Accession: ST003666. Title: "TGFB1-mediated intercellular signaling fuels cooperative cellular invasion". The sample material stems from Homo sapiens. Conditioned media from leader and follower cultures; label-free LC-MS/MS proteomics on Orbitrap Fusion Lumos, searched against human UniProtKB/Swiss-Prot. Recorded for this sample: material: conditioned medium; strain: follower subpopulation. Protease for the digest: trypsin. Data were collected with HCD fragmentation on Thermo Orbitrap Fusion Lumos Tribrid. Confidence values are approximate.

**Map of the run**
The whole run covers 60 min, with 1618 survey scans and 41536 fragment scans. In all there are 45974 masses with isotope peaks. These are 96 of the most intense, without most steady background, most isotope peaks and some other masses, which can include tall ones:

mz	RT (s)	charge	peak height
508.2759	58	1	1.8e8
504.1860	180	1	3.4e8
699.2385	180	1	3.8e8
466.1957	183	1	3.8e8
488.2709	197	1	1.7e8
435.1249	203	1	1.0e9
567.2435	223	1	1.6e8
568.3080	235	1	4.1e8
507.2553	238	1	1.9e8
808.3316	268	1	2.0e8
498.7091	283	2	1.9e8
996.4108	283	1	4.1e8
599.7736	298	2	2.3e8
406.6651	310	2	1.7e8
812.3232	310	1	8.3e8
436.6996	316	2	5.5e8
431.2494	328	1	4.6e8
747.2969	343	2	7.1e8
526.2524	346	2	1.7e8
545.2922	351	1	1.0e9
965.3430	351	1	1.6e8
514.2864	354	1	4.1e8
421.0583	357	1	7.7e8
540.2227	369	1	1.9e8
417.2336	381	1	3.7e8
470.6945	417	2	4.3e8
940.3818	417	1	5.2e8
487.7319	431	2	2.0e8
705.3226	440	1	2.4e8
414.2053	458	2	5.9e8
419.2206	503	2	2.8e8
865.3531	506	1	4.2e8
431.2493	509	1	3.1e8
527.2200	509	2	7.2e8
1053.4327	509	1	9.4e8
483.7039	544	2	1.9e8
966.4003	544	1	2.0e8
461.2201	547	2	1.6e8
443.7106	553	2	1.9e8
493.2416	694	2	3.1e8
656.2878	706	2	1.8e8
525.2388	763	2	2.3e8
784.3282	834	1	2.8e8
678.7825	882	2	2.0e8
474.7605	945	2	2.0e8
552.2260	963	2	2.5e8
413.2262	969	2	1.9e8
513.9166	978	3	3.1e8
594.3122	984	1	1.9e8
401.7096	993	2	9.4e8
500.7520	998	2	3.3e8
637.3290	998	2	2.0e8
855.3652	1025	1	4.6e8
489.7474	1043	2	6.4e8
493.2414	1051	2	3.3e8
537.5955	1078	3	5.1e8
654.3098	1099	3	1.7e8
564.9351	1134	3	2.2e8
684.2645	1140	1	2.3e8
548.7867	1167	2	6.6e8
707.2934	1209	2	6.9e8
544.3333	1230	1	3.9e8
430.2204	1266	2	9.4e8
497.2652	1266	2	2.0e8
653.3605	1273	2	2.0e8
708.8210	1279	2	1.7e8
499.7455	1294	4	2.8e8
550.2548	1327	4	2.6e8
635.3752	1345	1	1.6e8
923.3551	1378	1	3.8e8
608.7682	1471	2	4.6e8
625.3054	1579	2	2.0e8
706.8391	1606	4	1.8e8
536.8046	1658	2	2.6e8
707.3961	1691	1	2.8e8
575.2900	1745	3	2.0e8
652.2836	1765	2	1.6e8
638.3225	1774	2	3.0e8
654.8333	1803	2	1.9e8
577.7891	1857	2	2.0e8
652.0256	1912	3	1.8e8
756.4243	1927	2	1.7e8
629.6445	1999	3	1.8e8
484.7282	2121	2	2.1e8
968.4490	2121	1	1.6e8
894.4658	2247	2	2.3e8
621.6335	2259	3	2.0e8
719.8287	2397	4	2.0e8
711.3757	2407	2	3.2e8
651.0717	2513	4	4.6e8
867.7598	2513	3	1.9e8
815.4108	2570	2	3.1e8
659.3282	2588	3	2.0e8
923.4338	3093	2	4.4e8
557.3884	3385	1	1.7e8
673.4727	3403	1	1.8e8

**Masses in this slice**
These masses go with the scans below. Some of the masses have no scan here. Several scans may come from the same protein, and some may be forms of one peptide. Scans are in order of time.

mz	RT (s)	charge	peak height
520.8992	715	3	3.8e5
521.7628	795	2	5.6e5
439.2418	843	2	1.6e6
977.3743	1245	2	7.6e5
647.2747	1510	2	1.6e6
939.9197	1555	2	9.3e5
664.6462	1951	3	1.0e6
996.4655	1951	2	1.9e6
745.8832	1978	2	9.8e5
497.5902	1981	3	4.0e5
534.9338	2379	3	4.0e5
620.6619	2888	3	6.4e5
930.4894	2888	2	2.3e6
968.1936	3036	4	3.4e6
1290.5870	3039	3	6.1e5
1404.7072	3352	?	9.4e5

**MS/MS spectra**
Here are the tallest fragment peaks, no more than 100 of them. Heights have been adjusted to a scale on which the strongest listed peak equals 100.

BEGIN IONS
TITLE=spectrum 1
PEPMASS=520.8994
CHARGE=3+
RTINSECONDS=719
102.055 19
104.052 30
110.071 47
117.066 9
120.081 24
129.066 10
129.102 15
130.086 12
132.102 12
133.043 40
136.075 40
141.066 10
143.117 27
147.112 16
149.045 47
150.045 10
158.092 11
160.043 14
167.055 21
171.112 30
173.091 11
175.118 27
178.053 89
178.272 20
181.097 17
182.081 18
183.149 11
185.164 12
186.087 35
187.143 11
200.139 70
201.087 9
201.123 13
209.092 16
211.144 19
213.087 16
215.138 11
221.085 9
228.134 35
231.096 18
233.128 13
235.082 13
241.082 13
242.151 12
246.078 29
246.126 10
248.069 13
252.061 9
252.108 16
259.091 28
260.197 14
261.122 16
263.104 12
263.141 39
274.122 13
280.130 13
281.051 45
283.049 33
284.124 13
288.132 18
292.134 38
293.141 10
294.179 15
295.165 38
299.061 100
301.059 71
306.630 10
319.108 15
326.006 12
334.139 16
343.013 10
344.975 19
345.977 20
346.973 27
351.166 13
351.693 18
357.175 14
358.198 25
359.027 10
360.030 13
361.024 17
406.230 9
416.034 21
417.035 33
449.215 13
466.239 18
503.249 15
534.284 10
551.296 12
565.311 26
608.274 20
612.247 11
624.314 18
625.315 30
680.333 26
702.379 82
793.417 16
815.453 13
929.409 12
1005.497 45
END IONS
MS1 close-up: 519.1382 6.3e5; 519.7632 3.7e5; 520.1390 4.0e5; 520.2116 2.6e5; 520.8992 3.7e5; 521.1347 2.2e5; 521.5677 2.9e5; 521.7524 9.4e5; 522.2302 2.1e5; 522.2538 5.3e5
Assignment: SGC(+57.02)NHPDLDVQYR
Confidence in the match: very likely, 90%
From: Urokinase plasminogen activator surface receptor (PLAUR, Q03405)
Fragment matches: 175.12: y1; 466.24: y3; 565.31: y4; 680.33: y5; 793.42: y6; 1005.50: y8; 503.25: y8(2+); 158.09: y1-NH3; 449.22: y3-NH3; 117.07: a2; 110.07: immonium H; 133.04: immonium C(cam); 136.08: immonium Y

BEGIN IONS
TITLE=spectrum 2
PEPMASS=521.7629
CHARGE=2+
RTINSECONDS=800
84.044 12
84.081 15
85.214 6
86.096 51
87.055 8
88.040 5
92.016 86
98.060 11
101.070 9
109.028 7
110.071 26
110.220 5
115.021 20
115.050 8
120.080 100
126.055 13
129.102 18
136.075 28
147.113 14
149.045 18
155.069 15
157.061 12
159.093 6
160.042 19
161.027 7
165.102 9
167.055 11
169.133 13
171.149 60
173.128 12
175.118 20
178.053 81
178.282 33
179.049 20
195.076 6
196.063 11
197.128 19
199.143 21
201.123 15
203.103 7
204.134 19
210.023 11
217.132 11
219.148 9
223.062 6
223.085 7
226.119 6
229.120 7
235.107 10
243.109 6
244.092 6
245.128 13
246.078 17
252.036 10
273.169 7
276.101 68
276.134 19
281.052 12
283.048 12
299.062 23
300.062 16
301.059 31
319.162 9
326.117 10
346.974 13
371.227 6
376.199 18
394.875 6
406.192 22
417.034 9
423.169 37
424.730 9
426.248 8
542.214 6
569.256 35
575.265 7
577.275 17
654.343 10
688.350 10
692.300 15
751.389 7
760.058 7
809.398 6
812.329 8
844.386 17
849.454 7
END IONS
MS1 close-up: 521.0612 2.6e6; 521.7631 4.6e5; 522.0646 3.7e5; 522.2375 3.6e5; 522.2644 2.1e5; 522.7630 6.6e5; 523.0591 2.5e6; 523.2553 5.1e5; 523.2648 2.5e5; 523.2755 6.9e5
Assignment: VVFQYSDGK
Confidence in the match: very likely, 90%
From: DNA damage-binding protein 1 (DDB1, Q16531)
Fragment matches: 147.11: y1; 204.13: y2; 319.16: y3; 406.19: y4; 569.26: y5; 844.39: y7; 199.14: b2; 129.10: y1-H2O; 171.15: a2; 84.04: immonium Q-NH3; 84.08: immonium K-NH3; 88.04: immonium D; 101.07: immonium Q; 120.08: immonium F; 136.08: immonium Y

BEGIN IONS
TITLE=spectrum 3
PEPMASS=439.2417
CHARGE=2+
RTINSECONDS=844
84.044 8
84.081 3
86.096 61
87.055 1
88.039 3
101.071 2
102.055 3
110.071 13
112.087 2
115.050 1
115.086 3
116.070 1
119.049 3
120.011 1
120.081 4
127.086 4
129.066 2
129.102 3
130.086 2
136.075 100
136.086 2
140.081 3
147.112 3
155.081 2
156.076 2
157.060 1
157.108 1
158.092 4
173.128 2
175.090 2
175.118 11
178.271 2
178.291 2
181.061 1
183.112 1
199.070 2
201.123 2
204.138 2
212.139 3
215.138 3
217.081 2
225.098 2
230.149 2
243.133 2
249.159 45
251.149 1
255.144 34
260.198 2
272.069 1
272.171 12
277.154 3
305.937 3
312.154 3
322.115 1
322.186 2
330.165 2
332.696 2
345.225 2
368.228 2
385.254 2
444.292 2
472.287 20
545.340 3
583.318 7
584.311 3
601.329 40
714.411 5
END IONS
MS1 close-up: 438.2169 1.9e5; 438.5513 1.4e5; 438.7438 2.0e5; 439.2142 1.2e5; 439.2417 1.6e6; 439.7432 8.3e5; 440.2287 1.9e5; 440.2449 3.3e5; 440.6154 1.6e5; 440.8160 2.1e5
Assignment: YIESLPR
Confidence in the match: near certain, 99%
From: Nucleosome assembly protein 1-like 1 (NAP1L1, P55209)
Fragment matches: 175.12: y1; 272.17: y2; 385.25: y3; 472.29: y4; 601.33: y5; 714.41: y6; 277.15: b2; 157.11: y1-H2O; 158.09: y1-NH3; 255.14: y2-NH3; 368.23: y3-NH3; 583.32: y5-H2O; 249.16: a2; 173.13: internal SL-CO; 183.11: internal SL-H2O; 199.07: internal ES-H2O; 201.12: internal SL; 215.14: internal IE-CO; 217.08: internal ES; 243.13: internal IE; 312.15: internal IES-H2O; 330.17: internal IES; 84.04: immonium E-H2O; 86.10: immonium L/I; 102.06: immonium E; 112.09: immonium R-NH3; 136.08: immonium Y

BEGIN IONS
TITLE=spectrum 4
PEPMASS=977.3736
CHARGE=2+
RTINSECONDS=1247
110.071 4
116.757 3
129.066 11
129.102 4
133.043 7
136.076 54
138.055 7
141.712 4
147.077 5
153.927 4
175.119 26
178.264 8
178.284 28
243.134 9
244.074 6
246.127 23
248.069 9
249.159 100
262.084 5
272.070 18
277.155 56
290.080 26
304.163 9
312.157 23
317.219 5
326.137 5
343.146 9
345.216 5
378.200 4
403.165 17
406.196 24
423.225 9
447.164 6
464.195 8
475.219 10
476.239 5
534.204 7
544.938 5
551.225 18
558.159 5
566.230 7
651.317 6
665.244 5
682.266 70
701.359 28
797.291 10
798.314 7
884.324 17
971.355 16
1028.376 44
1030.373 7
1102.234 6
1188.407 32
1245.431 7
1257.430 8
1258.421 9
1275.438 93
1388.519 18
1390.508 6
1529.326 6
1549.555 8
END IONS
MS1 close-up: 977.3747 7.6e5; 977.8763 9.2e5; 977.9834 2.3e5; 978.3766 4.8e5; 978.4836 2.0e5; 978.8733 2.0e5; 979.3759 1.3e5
Assignment: YLEC(+57.02)ISC(+57.02)GSSDMSC(+57.02)ER
Confidence in the match: near certain, 99%
From: Urokinase plasminogen activator surface receptor (PLAUR, Q03405)
Fragment matches: 175.12: y1; 304.16: y2; 464.20: y3; 551.23: y4; 682.27: y5; 797.29: y6; 884.32: y7; 971.36: y8; 1028.38: y9; 1188.41: y10; 1275.44: y11; 1388.52: y12; 277.16: b2; 406.20: b3; 566.23: b4; 447.16: y3-NH3; 665.24: y5-NH3; 1257.43: y11-H2O; 1258.42: y11-NH3; 249.16: a2; 378.20: a3; 243.13: internal LE; 248.07: internal SC(+57.02); 262.08: internal EC(+57.02)-CO; 272.07: internal EC(+57.02)-H2O; 290.08: internal EC(+57.02); 403.17: internal LEC(+57.02); 133.04: immonium C(cam); 136.08: immonium Y

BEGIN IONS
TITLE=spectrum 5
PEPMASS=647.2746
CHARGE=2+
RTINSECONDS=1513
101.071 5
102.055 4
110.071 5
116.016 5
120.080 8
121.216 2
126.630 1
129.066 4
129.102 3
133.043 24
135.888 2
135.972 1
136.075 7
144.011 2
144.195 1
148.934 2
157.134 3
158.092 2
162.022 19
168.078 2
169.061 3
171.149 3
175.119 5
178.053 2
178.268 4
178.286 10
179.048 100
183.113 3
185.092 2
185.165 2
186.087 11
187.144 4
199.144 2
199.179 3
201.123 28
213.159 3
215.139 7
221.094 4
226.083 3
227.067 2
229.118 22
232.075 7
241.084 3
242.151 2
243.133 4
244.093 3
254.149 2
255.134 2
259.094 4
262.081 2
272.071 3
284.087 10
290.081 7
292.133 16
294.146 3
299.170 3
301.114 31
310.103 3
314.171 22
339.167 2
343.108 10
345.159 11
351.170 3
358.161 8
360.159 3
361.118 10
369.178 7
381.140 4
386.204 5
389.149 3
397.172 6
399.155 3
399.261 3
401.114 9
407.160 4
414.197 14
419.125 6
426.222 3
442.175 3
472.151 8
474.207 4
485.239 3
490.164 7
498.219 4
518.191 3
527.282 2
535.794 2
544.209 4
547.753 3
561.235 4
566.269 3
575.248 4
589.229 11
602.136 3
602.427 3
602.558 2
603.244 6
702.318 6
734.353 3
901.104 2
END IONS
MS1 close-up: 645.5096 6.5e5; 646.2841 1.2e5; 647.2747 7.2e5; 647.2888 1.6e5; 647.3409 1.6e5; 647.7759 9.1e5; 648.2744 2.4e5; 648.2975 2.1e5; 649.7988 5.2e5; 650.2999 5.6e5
Assignment: VEEC(+57.02)ALGQDLC(+57.02)
Confidence in the match: near certain, 99%
From: Urokinase plasminogen activator surface receptor (PLAUR, Q03405)
Fragment matches: 179.05: y1; 292.13: y2; 407.16: y3; 229.12: b2; 358.16: b3; 518.19: b4; 589.23: b5; 702.32: b6; 389.15: y3-H2O; 201.12: a2; 561.24: a5; 242.15: internal ALG; 299.17: internal LGQ; 301.11: internal GQD; 343.11: internal EC(+57.02)A-H2O; 345.16: internal C(+57.02)AL; 361.12: internal EC(+57.02)A; 401.11: internal EEC(+57.02)-H2O; 414.20: internal LGQD; 419.13: internal EEC(+57.02); 490.16: internal EEC(+57.02)A; 101.07: immonium Q; 102.06: immonium E; 133.04: immonium C(cam)

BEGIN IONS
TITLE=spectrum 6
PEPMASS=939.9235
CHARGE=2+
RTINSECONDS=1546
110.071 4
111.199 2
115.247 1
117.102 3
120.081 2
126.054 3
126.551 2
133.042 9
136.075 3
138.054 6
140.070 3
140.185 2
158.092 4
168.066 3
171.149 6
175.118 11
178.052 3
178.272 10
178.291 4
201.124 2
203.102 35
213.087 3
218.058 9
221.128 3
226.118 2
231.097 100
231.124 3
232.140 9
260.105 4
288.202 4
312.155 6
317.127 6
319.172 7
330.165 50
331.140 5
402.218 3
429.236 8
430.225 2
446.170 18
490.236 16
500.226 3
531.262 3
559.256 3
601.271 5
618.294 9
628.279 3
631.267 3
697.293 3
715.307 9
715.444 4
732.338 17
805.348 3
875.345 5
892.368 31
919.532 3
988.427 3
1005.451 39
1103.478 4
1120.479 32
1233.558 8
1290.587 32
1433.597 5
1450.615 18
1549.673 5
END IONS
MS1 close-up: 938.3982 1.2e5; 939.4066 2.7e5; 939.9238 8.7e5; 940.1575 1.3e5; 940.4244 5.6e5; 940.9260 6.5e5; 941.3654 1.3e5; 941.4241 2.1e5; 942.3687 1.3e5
Assignment: TEVVC(+57.02)GLDLC(+57.02)NQGNSGR
Confidence in the match: near certain, 99%
From: Urokinase plasminogen activator surface receptor (PLAUR, Q03405)
Fragment matches: 175.12: y1; 232.14: y2; 319.17: y3; 490.24: y5; 618.29: y6; 732.34: y7; 892.37: y8; 1005.45: y9; 1120.48: y10; 1233.56: y11; 1290.59: y12; 1450.62: y13; 1549.67: y14; 231.10: b2; 330.17: b3; 429.24: b4; 158.09: y1-NH3; 601.27: y6-NH3; 715.31: y7-NH3; 875.35: y8-NH3; 988.43: y9-NH3; 1433.60: y13-NH3; 213.09: b2-H2O; 312.16: b3-H2O; 628.28: b6-H2O; 203.10: a2; 218.06: internal C(+57.02)G; 260.11: internal VC(+57.02); 317.13: internal VC(+57.02)G; 331.14: internal C(+57.02)GL; 446.17: internal C(+57.02)GLD; 133.04: immonium C(cam)

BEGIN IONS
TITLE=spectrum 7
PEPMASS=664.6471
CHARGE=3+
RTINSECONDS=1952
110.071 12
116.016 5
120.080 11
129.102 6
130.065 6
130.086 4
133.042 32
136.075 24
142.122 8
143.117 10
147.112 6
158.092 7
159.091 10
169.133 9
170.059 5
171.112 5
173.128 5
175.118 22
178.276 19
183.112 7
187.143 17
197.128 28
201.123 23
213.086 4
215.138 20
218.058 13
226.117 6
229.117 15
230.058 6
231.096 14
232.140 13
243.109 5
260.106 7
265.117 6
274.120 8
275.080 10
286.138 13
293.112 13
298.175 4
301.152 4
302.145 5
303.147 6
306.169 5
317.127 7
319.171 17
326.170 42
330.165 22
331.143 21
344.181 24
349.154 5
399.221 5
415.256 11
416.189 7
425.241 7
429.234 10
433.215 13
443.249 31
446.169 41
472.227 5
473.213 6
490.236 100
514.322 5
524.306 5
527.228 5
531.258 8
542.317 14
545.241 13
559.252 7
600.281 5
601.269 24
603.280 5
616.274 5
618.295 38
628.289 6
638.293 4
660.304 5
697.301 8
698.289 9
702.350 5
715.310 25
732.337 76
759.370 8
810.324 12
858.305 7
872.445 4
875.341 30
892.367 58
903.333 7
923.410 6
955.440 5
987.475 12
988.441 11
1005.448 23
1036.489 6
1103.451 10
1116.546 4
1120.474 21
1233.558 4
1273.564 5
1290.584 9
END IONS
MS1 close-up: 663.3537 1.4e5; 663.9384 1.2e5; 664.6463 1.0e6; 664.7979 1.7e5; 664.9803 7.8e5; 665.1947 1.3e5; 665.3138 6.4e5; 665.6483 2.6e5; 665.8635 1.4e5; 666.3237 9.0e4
Compared with scan 6, this peptide measures about 113.09 Da heavier. Shared peaks include that scan's y5, y6, y7, y8, y9, y10, y11 and y12. Shifted by that mass: scan 6's b2 to 344.18 (b3 here), b3 to 443.25 (b4 here), b4 to 542.32 (b5 here).
Assignment: LTEVVC(+57.02)GLDLC(+57.02)NQGNSGR
Confidence in the match: near certain, 99%
From: Urokinase plasminogen activator surface receptor (PLAUR, Q03405)
Fragment matches: 175.12: y1; 232.14: y2; 319.17: y3; 433.22: y4; 490.24: y5; 618.30: y6; 732.34: y7; 892.37: y8; 1005.45: y9; 1120.47: y10; 1233.56: y11; 1290.58: y12; 215.14: b2; 344.18: b3; 443.25: b4; 542.32: b5; 702.35: b6; 759.37: b7; 872.45: b8; 987.48: b9; 158.09: y1-NH3; 302.15: y3-NH3; 416.19: y4-NH3; 472.23: y5-H2O; 473.21: y5-NH3; 600.28: y6-H2O; 601.27: y6-NH3; 715.31: y7-NH3; 875.34: y8-NH3; 1103.45: y10-NH3; 1273.56: y12-NH3; 197.13: b2-H2O; 326.17: b3-H2O; 425.24: b4-H2O; 524.31: b5-H2O; 187.14: a2; 415.26: a4; 514.32: a5; 143.12: internal GL-CO; 171.11: internal GL; 201.12: internal EV-CO; 213.09: internal TE-H2O; 218.06: internal C(+57.02)G; 229.12: internal EV; 231.10: internal TE; 243.11: internal NQ; 260.11: internal VC(+57.02); 274.12: internal LC(+57.02); 275.08: internal C(+57.02)N; 286.14: internal GLD; 317.13: internal VC(+57.02)G; 330.17: internal TEV; 331.14: internal C(+57.02)GL; 399.22: internal GLDL; 429.23: internal TEVV; 446.17: internal C(+57.02)GLD; 133.04: immonium C(cam)

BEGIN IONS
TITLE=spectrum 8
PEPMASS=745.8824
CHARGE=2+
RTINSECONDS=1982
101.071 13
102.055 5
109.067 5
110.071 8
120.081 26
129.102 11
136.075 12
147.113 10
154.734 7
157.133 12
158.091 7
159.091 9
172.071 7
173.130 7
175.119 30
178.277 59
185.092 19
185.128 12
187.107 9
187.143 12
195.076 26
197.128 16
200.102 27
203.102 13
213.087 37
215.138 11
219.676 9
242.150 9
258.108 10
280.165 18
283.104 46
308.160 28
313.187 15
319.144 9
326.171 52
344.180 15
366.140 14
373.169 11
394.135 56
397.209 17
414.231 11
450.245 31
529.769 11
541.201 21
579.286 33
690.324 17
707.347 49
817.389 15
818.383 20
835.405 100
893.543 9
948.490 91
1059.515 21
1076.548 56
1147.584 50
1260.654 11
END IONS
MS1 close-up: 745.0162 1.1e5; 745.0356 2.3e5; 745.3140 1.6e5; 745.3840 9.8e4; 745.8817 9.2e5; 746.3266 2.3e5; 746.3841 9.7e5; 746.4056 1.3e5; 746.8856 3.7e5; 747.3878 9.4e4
Assignment: ETLAQLQQEFQR
Confidence in the match: near certain, 99%
From: Prefoldin subunit 6 (PFDN6, O15212)
Fragment matches: 175.12: y1; 450.25: y3; 579.29: y4; 707.35: y5; 835.41: y6; 948.49: y7; 1076.55: y8; 1147.58: y9; 344.18: b3; 158.09: y1-NH3; 690.32: y5-NH3; 817.39: y6-H2O; 818.38: y6-NH3; 1059.52: y8-NH3; 529.77: y8-H2O(2+); 213.09: b2-H2O; 326.17: b3-H2O; 397.21: b4-H2O; 102.06: a1; 203.10: a2; 157.13: internal LA-CO; 185.13: internal LA; 187.14: internal TL-CO; 197.13: internal TL-H2O; 200.10: internal AQ; 215.14: internal TL; 242.15: internal QL; 258.11: internal QE; 313.19: internal LAQ; 414.23: internal TLAQ; 101.07: immonium Q; 120.08: immonium F

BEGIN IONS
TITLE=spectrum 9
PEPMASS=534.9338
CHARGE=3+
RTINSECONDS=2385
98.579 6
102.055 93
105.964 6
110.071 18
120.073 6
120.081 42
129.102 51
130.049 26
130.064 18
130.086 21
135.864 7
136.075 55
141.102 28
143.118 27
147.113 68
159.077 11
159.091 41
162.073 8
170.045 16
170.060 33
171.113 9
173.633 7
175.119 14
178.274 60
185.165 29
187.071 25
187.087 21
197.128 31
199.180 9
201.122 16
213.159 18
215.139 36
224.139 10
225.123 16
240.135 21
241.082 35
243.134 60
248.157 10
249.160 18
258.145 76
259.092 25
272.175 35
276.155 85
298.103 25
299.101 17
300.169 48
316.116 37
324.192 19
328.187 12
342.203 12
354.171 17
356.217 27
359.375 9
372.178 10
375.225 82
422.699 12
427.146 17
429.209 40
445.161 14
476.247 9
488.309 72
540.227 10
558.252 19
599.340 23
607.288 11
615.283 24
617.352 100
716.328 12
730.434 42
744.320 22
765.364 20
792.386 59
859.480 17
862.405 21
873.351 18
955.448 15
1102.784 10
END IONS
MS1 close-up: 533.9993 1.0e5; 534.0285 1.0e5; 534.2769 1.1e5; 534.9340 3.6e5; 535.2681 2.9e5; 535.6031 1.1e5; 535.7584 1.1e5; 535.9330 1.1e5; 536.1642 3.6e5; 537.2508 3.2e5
Assignment: LWEEGEELELVEK
Confidence in the match: near certain, 99%
From: Urokinase plasminogen activator surface receptor (PLAUR, Q03405)
Fragment matches: 147.11: y1; 276.16: y2; 375.23: y3; 488.31: y4; 617.35: y5; 730.43: y6; 859.48: y7; 300.17: b2; 429.21: b3; 558.25: b4; 615.28: b5; 744.32: b6; 873.35: b7; 129.10: y1-H2O; 130.09: y1-NH3; 258.15: y2-H2O; 599.34: y5-H2O; 272.18: a2; 716.33: a6; 298.10: internal EEG-H2O; 316.12: internal EEG; 324.19: internal ELV-H2O; 342.20: internal ELV; 356.22: internal LEL; 372.18: internal EEL; 102.06: immonium E; 159.09: immonium W

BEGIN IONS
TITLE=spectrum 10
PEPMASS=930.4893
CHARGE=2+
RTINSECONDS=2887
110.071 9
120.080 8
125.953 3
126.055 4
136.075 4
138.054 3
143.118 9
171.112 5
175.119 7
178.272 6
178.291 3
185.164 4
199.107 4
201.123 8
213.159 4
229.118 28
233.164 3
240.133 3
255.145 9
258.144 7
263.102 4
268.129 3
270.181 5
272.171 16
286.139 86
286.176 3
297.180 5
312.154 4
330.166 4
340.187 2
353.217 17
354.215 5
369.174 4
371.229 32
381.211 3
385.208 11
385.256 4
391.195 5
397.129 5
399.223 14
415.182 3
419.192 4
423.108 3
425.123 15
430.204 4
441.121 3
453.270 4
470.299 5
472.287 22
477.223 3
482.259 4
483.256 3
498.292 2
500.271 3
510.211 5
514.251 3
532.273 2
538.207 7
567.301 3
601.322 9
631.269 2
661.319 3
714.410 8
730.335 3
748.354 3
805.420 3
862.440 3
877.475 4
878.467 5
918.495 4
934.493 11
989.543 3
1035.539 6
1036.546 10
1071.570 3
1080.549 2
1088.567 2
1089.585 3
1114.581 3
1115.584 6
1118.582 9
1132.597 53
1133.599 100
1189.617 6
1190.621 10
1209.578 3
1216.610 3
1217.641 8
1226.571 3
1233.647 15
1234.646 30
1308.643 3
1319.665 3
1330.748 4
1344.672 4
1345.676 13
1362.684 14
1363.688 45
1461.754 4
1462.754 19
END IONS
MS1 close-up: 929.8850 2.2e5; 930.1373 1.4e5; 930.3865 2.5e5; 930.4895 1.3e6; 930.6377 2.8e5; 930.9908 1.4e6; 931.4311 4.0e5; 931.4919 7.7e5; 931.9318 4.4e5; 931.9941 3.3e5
Compared with scan 3, this peptide measures about 982.50 Da heavier. Shared peaks include scan 3's y1, y2, y3, y4 and y6.
Assignment: LDGLVETPTGYIESLPR
Confidence in the match: near certain, 99%
From: Nucleosome assembly protein 1-like 1 (NAP1L1, P55209)
Fragment matches: 175.12: y1; 272.17: y2; 385.26: y3; 472.29: y4; 714.41: y6; 877.48: y7; 934.49: y8; 1035.54: y9; 1132.60: y10; 1233.65: y11; 1362.68: y12; 1461.75: y13; 229.12: b2; 286.14: b3; 399.22: b4; 498.29: b5; 255.15: y2-NH3; 1114.58: y10-H2O; 1216.61: y11-NH3; 1344.67: y12-H2O; 268.13: b3-H2O; 381.21: b4-H2O; 201.12: a2; 258.14: a3; 371.23: a4; 470.30: a5; 143.12: internal GL-CO; 171.11: internal GL; 185.16: internal LV-CO; 199.11: internal TP; 213.16: internal LV; 270.18: internal GLV; 312.15: internal VET-H2O; 330.17: internal VET; 385.21: internal DGLV; 419.19: internal PTGY; 532.27: internal PTGYI; 661.32: internal PTGYIE; 136.08: immonium Y

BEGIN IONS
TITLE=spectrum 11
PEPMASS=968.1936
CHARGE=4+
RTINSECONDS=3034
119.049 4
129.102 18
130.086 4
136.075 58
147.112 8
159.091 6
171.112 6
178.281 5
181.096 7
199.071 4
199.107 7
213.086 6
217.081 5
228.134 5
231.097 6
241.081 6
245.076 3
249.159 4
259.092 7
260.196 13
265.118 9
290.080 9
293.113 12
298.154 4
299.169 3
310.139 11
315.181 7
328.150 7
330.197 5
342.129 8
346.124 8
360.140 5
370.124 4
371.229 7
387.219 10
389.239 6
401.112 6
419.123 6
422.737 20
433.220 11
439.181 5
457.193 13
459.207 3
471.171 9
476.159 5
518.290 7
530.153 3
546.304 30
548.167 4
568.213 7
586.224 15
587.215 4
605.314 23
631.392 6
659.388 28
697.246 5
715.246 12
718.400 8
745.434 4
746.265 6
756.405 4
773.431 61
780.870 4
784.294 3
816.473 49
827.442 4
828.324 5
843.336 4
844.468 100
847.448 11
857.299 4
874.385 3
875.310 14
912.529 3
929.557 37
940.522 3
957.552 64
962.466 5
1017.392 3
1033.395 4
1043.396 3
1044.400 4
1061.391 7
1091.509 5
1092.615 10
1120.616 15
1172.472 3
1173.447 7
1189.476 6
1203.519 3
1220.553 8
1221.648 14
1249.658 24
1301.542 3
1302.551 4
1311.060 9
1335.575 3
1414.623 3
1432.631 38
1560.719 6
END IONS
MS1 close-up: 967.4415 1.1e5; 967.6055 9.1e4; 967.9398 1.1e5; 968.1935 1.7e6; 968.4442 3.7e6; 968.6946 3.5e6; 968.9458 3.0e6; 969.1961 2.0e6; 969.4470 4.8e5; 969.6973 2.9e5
Assignment: RFEIINAIYEPTEEEC(+57.02)EWKPDEEDEISEELK
Confidence in the match: near certain, 99%
From: Nucleosome assembly protein 1-like 1 (NAP1L1, P55209)
Fragment matches: 147.11: y1; 260.20: y2; 389.24: y3; 605.31: y5; 718.40: y6; 847.45: y7; 962.47: y8; 1091.51: y9; 1220.55: y10; 1335.58: y11; 1432.63: y12; 1560.72: y13; 780.87: y13(2+); 1311.06: y21(2+); 433.22: b3; 546.30: b4; 659.39: b5; 330.20: b5(2+); 773.43: b6; 387.22: b6(2+); 844.47: b7; 422.74: b7(2+); 957.55: b8; 1120.62: b9; 1249.66: b10; 129.10: y1-H2O; 130.09: y1-NH3; 371.23: y3-H2O; 1203.52: y10-NH3; 1414.62: y12-H2O; 1302.55: y21-NH3(2+); 756.41: b6-NH3; 827.44: b7-NH3; 940.52: b8-NH3; 631.39: a5; 745.43: a6; 816.47: a7; 929.56: a8; 1092.62: a9; 171.11: internal PT-CO; 181.10: internal PT-H2O; 199.07: internal SE-H2O; 199.11: internal PT; 213.09: internal PD; 217.08: internal SE; 228.13: internal IN; 231.10: internal TE; 241.08: internal EE-H2O; 245.08: internal DE; 259.09: internal EE; 265.12: internal YE-CO; 290.08: internal EC(+57.02); 293.11: internal YE; 310.14: internal EPT-H2O; 315.18: internal WK; 328.15: internal EPT; 342.13: internal PDE; 346.12: internal SEE; 360.14: internal TEE; 401.11: internal EEC(+57.02)-H2O; 419.12: internal EEC(+57.02); 457.19: internal EPTE; 459.21: internal EISE; 471.17: internal PDEE; 476.16: internal C(+57.02)EW; 548.17: internal EEEC(+57.02); 715.25: internal PDEEDE; 746.27: internal PTEEEC(+57.02); 136.08: immonium Y; 159.09: immonium W

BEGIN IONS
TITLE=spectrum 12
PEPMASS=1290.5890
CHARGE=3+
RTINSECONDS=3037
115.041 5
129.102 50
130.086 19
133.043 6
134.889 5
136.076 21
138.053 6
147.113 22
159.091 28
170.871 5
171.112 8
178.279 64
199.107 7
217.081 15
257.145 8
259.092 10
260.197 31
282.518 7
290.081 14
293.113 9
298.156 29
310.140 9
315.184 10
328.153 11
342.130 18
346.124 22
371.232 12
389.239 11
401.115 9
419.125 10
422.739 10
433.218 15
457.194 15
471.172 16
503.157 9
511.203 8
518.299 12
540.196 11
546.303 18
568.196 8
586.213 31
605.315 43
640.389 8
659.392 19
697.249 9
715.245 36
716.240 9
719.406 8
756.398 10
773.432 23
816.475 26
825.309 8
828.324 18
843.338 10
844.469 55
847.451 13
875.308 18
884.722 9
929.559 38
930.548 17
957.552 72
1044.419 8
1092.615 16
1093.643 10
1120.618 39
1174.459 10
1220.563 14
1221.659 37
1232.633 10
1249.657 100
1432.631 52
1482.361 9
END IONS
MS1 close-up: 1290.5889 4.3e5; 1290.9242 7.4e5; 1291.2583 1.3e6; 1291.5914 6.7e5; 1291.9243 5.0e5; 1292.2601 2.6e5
The same neutral mass as scan 11, at another charge and at about the same time. The peaks in common include scan 11's b10, y1, y2, y3, y5, y7, y10 and y12.
Assignment: RFEIINAIYEPTEEEC(+57.02)EWKPDEEDEISEELK
Confidence in the match: near certain, 99%
From: Nucleosome assembly protein 1-like 1 (NAP1L1, P55209)
Fragment matches: 147.11: y1; 260.20: y2; 389.24: y3; 605.32: y5; 847.45: y7; 1220.56: y10; 1432.63: y12; 433.22: b3; 546.30: b4; 659.39: b5; 773.43: b6; 844.47: b7; 422.74: b7(2+); 957.55: b8; 1120.62: b9; 1249.66: b10; 129.10: y1-H2O; 130.09: y1-NH3; 371.23: y3-H2O; 756.40: b6-NH3; 1232.63: b10-NH3; 816.48: a7; 929.56: a8; 1092.62: a9; 1221.66: a10; 171.11: internal PT-CO; 199.11: internal PT; 217.08: internal SE; 259.09: internal EE; 290.08: internal EC(+57.02); 293.11: internal YE; 310.14: internal EPT-H2O; 315.18: internal WK; 328.15: internal EPT; 342.13: internal PDE; 346.12: internal SEE; 401.12: internal EEC(+57.02)-H2O; 419.13: internal EEC(+57.02); 457.19: internal EPTE; 471.17: internal PDEE; 715.25: internal PDEEDE; 133.04: immonium C(cam); 136.08: immonium Y; 159.09: immonium W

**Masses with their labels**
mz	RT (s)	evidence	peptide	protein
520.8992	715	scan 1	SGC(+57.02)NHPDLDVQYR	PLAUR
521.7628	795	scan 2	VVFQYSDGK	DDB1
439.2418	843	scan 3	YIESLPR	NAP1L1
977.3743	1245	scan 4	YLEC(+57.02)ISC(+57.02)GSSDMSC(+57.02)ER	PLAUR
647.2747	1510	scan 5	VEEC(+57.02)ALGQDLC(+57.02)	PLAUR
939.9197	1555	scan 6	TEVVC(+57.02)GLDLC(+57.02)NQGNSGR	PLAUR
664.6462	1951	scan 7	LTEVVC(+57.02)GLDLC(+57.02)NQGNSGR	PLAUR
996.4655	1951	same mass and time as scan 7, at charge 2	LTEVVC(+57.02)GLDLC(+57.02)NQGNSGR	PLAUR
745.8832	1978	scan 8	ETLAQLQQEFQR	PFDN6
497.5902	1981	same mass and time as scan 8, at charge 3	ETLAQLQQEFQR	PFDN6
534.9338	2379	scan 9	LWEEGEELELVEK	PLAUR
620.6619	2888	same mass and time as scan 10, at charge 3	LDGLVETPTGYIESLPR	NAP1L1
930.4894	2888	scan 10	LDGLVETPTGYIESLPR	NAP1L1
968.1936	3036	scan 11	RFEIINAIYEPTEEEC(+57.02)EWKPDEEDEISEELK	NAP1L1
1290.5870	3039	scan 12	RFEIINAIYEPTEEEC(+57.02)EWKPDEEDEISEELK	NAP1L1
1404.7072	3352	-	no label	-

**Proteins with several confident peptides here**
- Scans 1, 4, 5, 6, 7 and 9: 6 peptides of Urokinase plasminogen activator surface receptor (PLAUR, Q03405). These scans cover residues 36-46, 53-65, 88-105, 114-129 and 291-303 of its 335 residues.
- Scans 3, 10, 11 and 12: 3 peptides of Nucleosome assembly protein 1-like 1 (NAP1L1, P55209). These scans cover residues 56-72 and 117-147 of its 391 residues.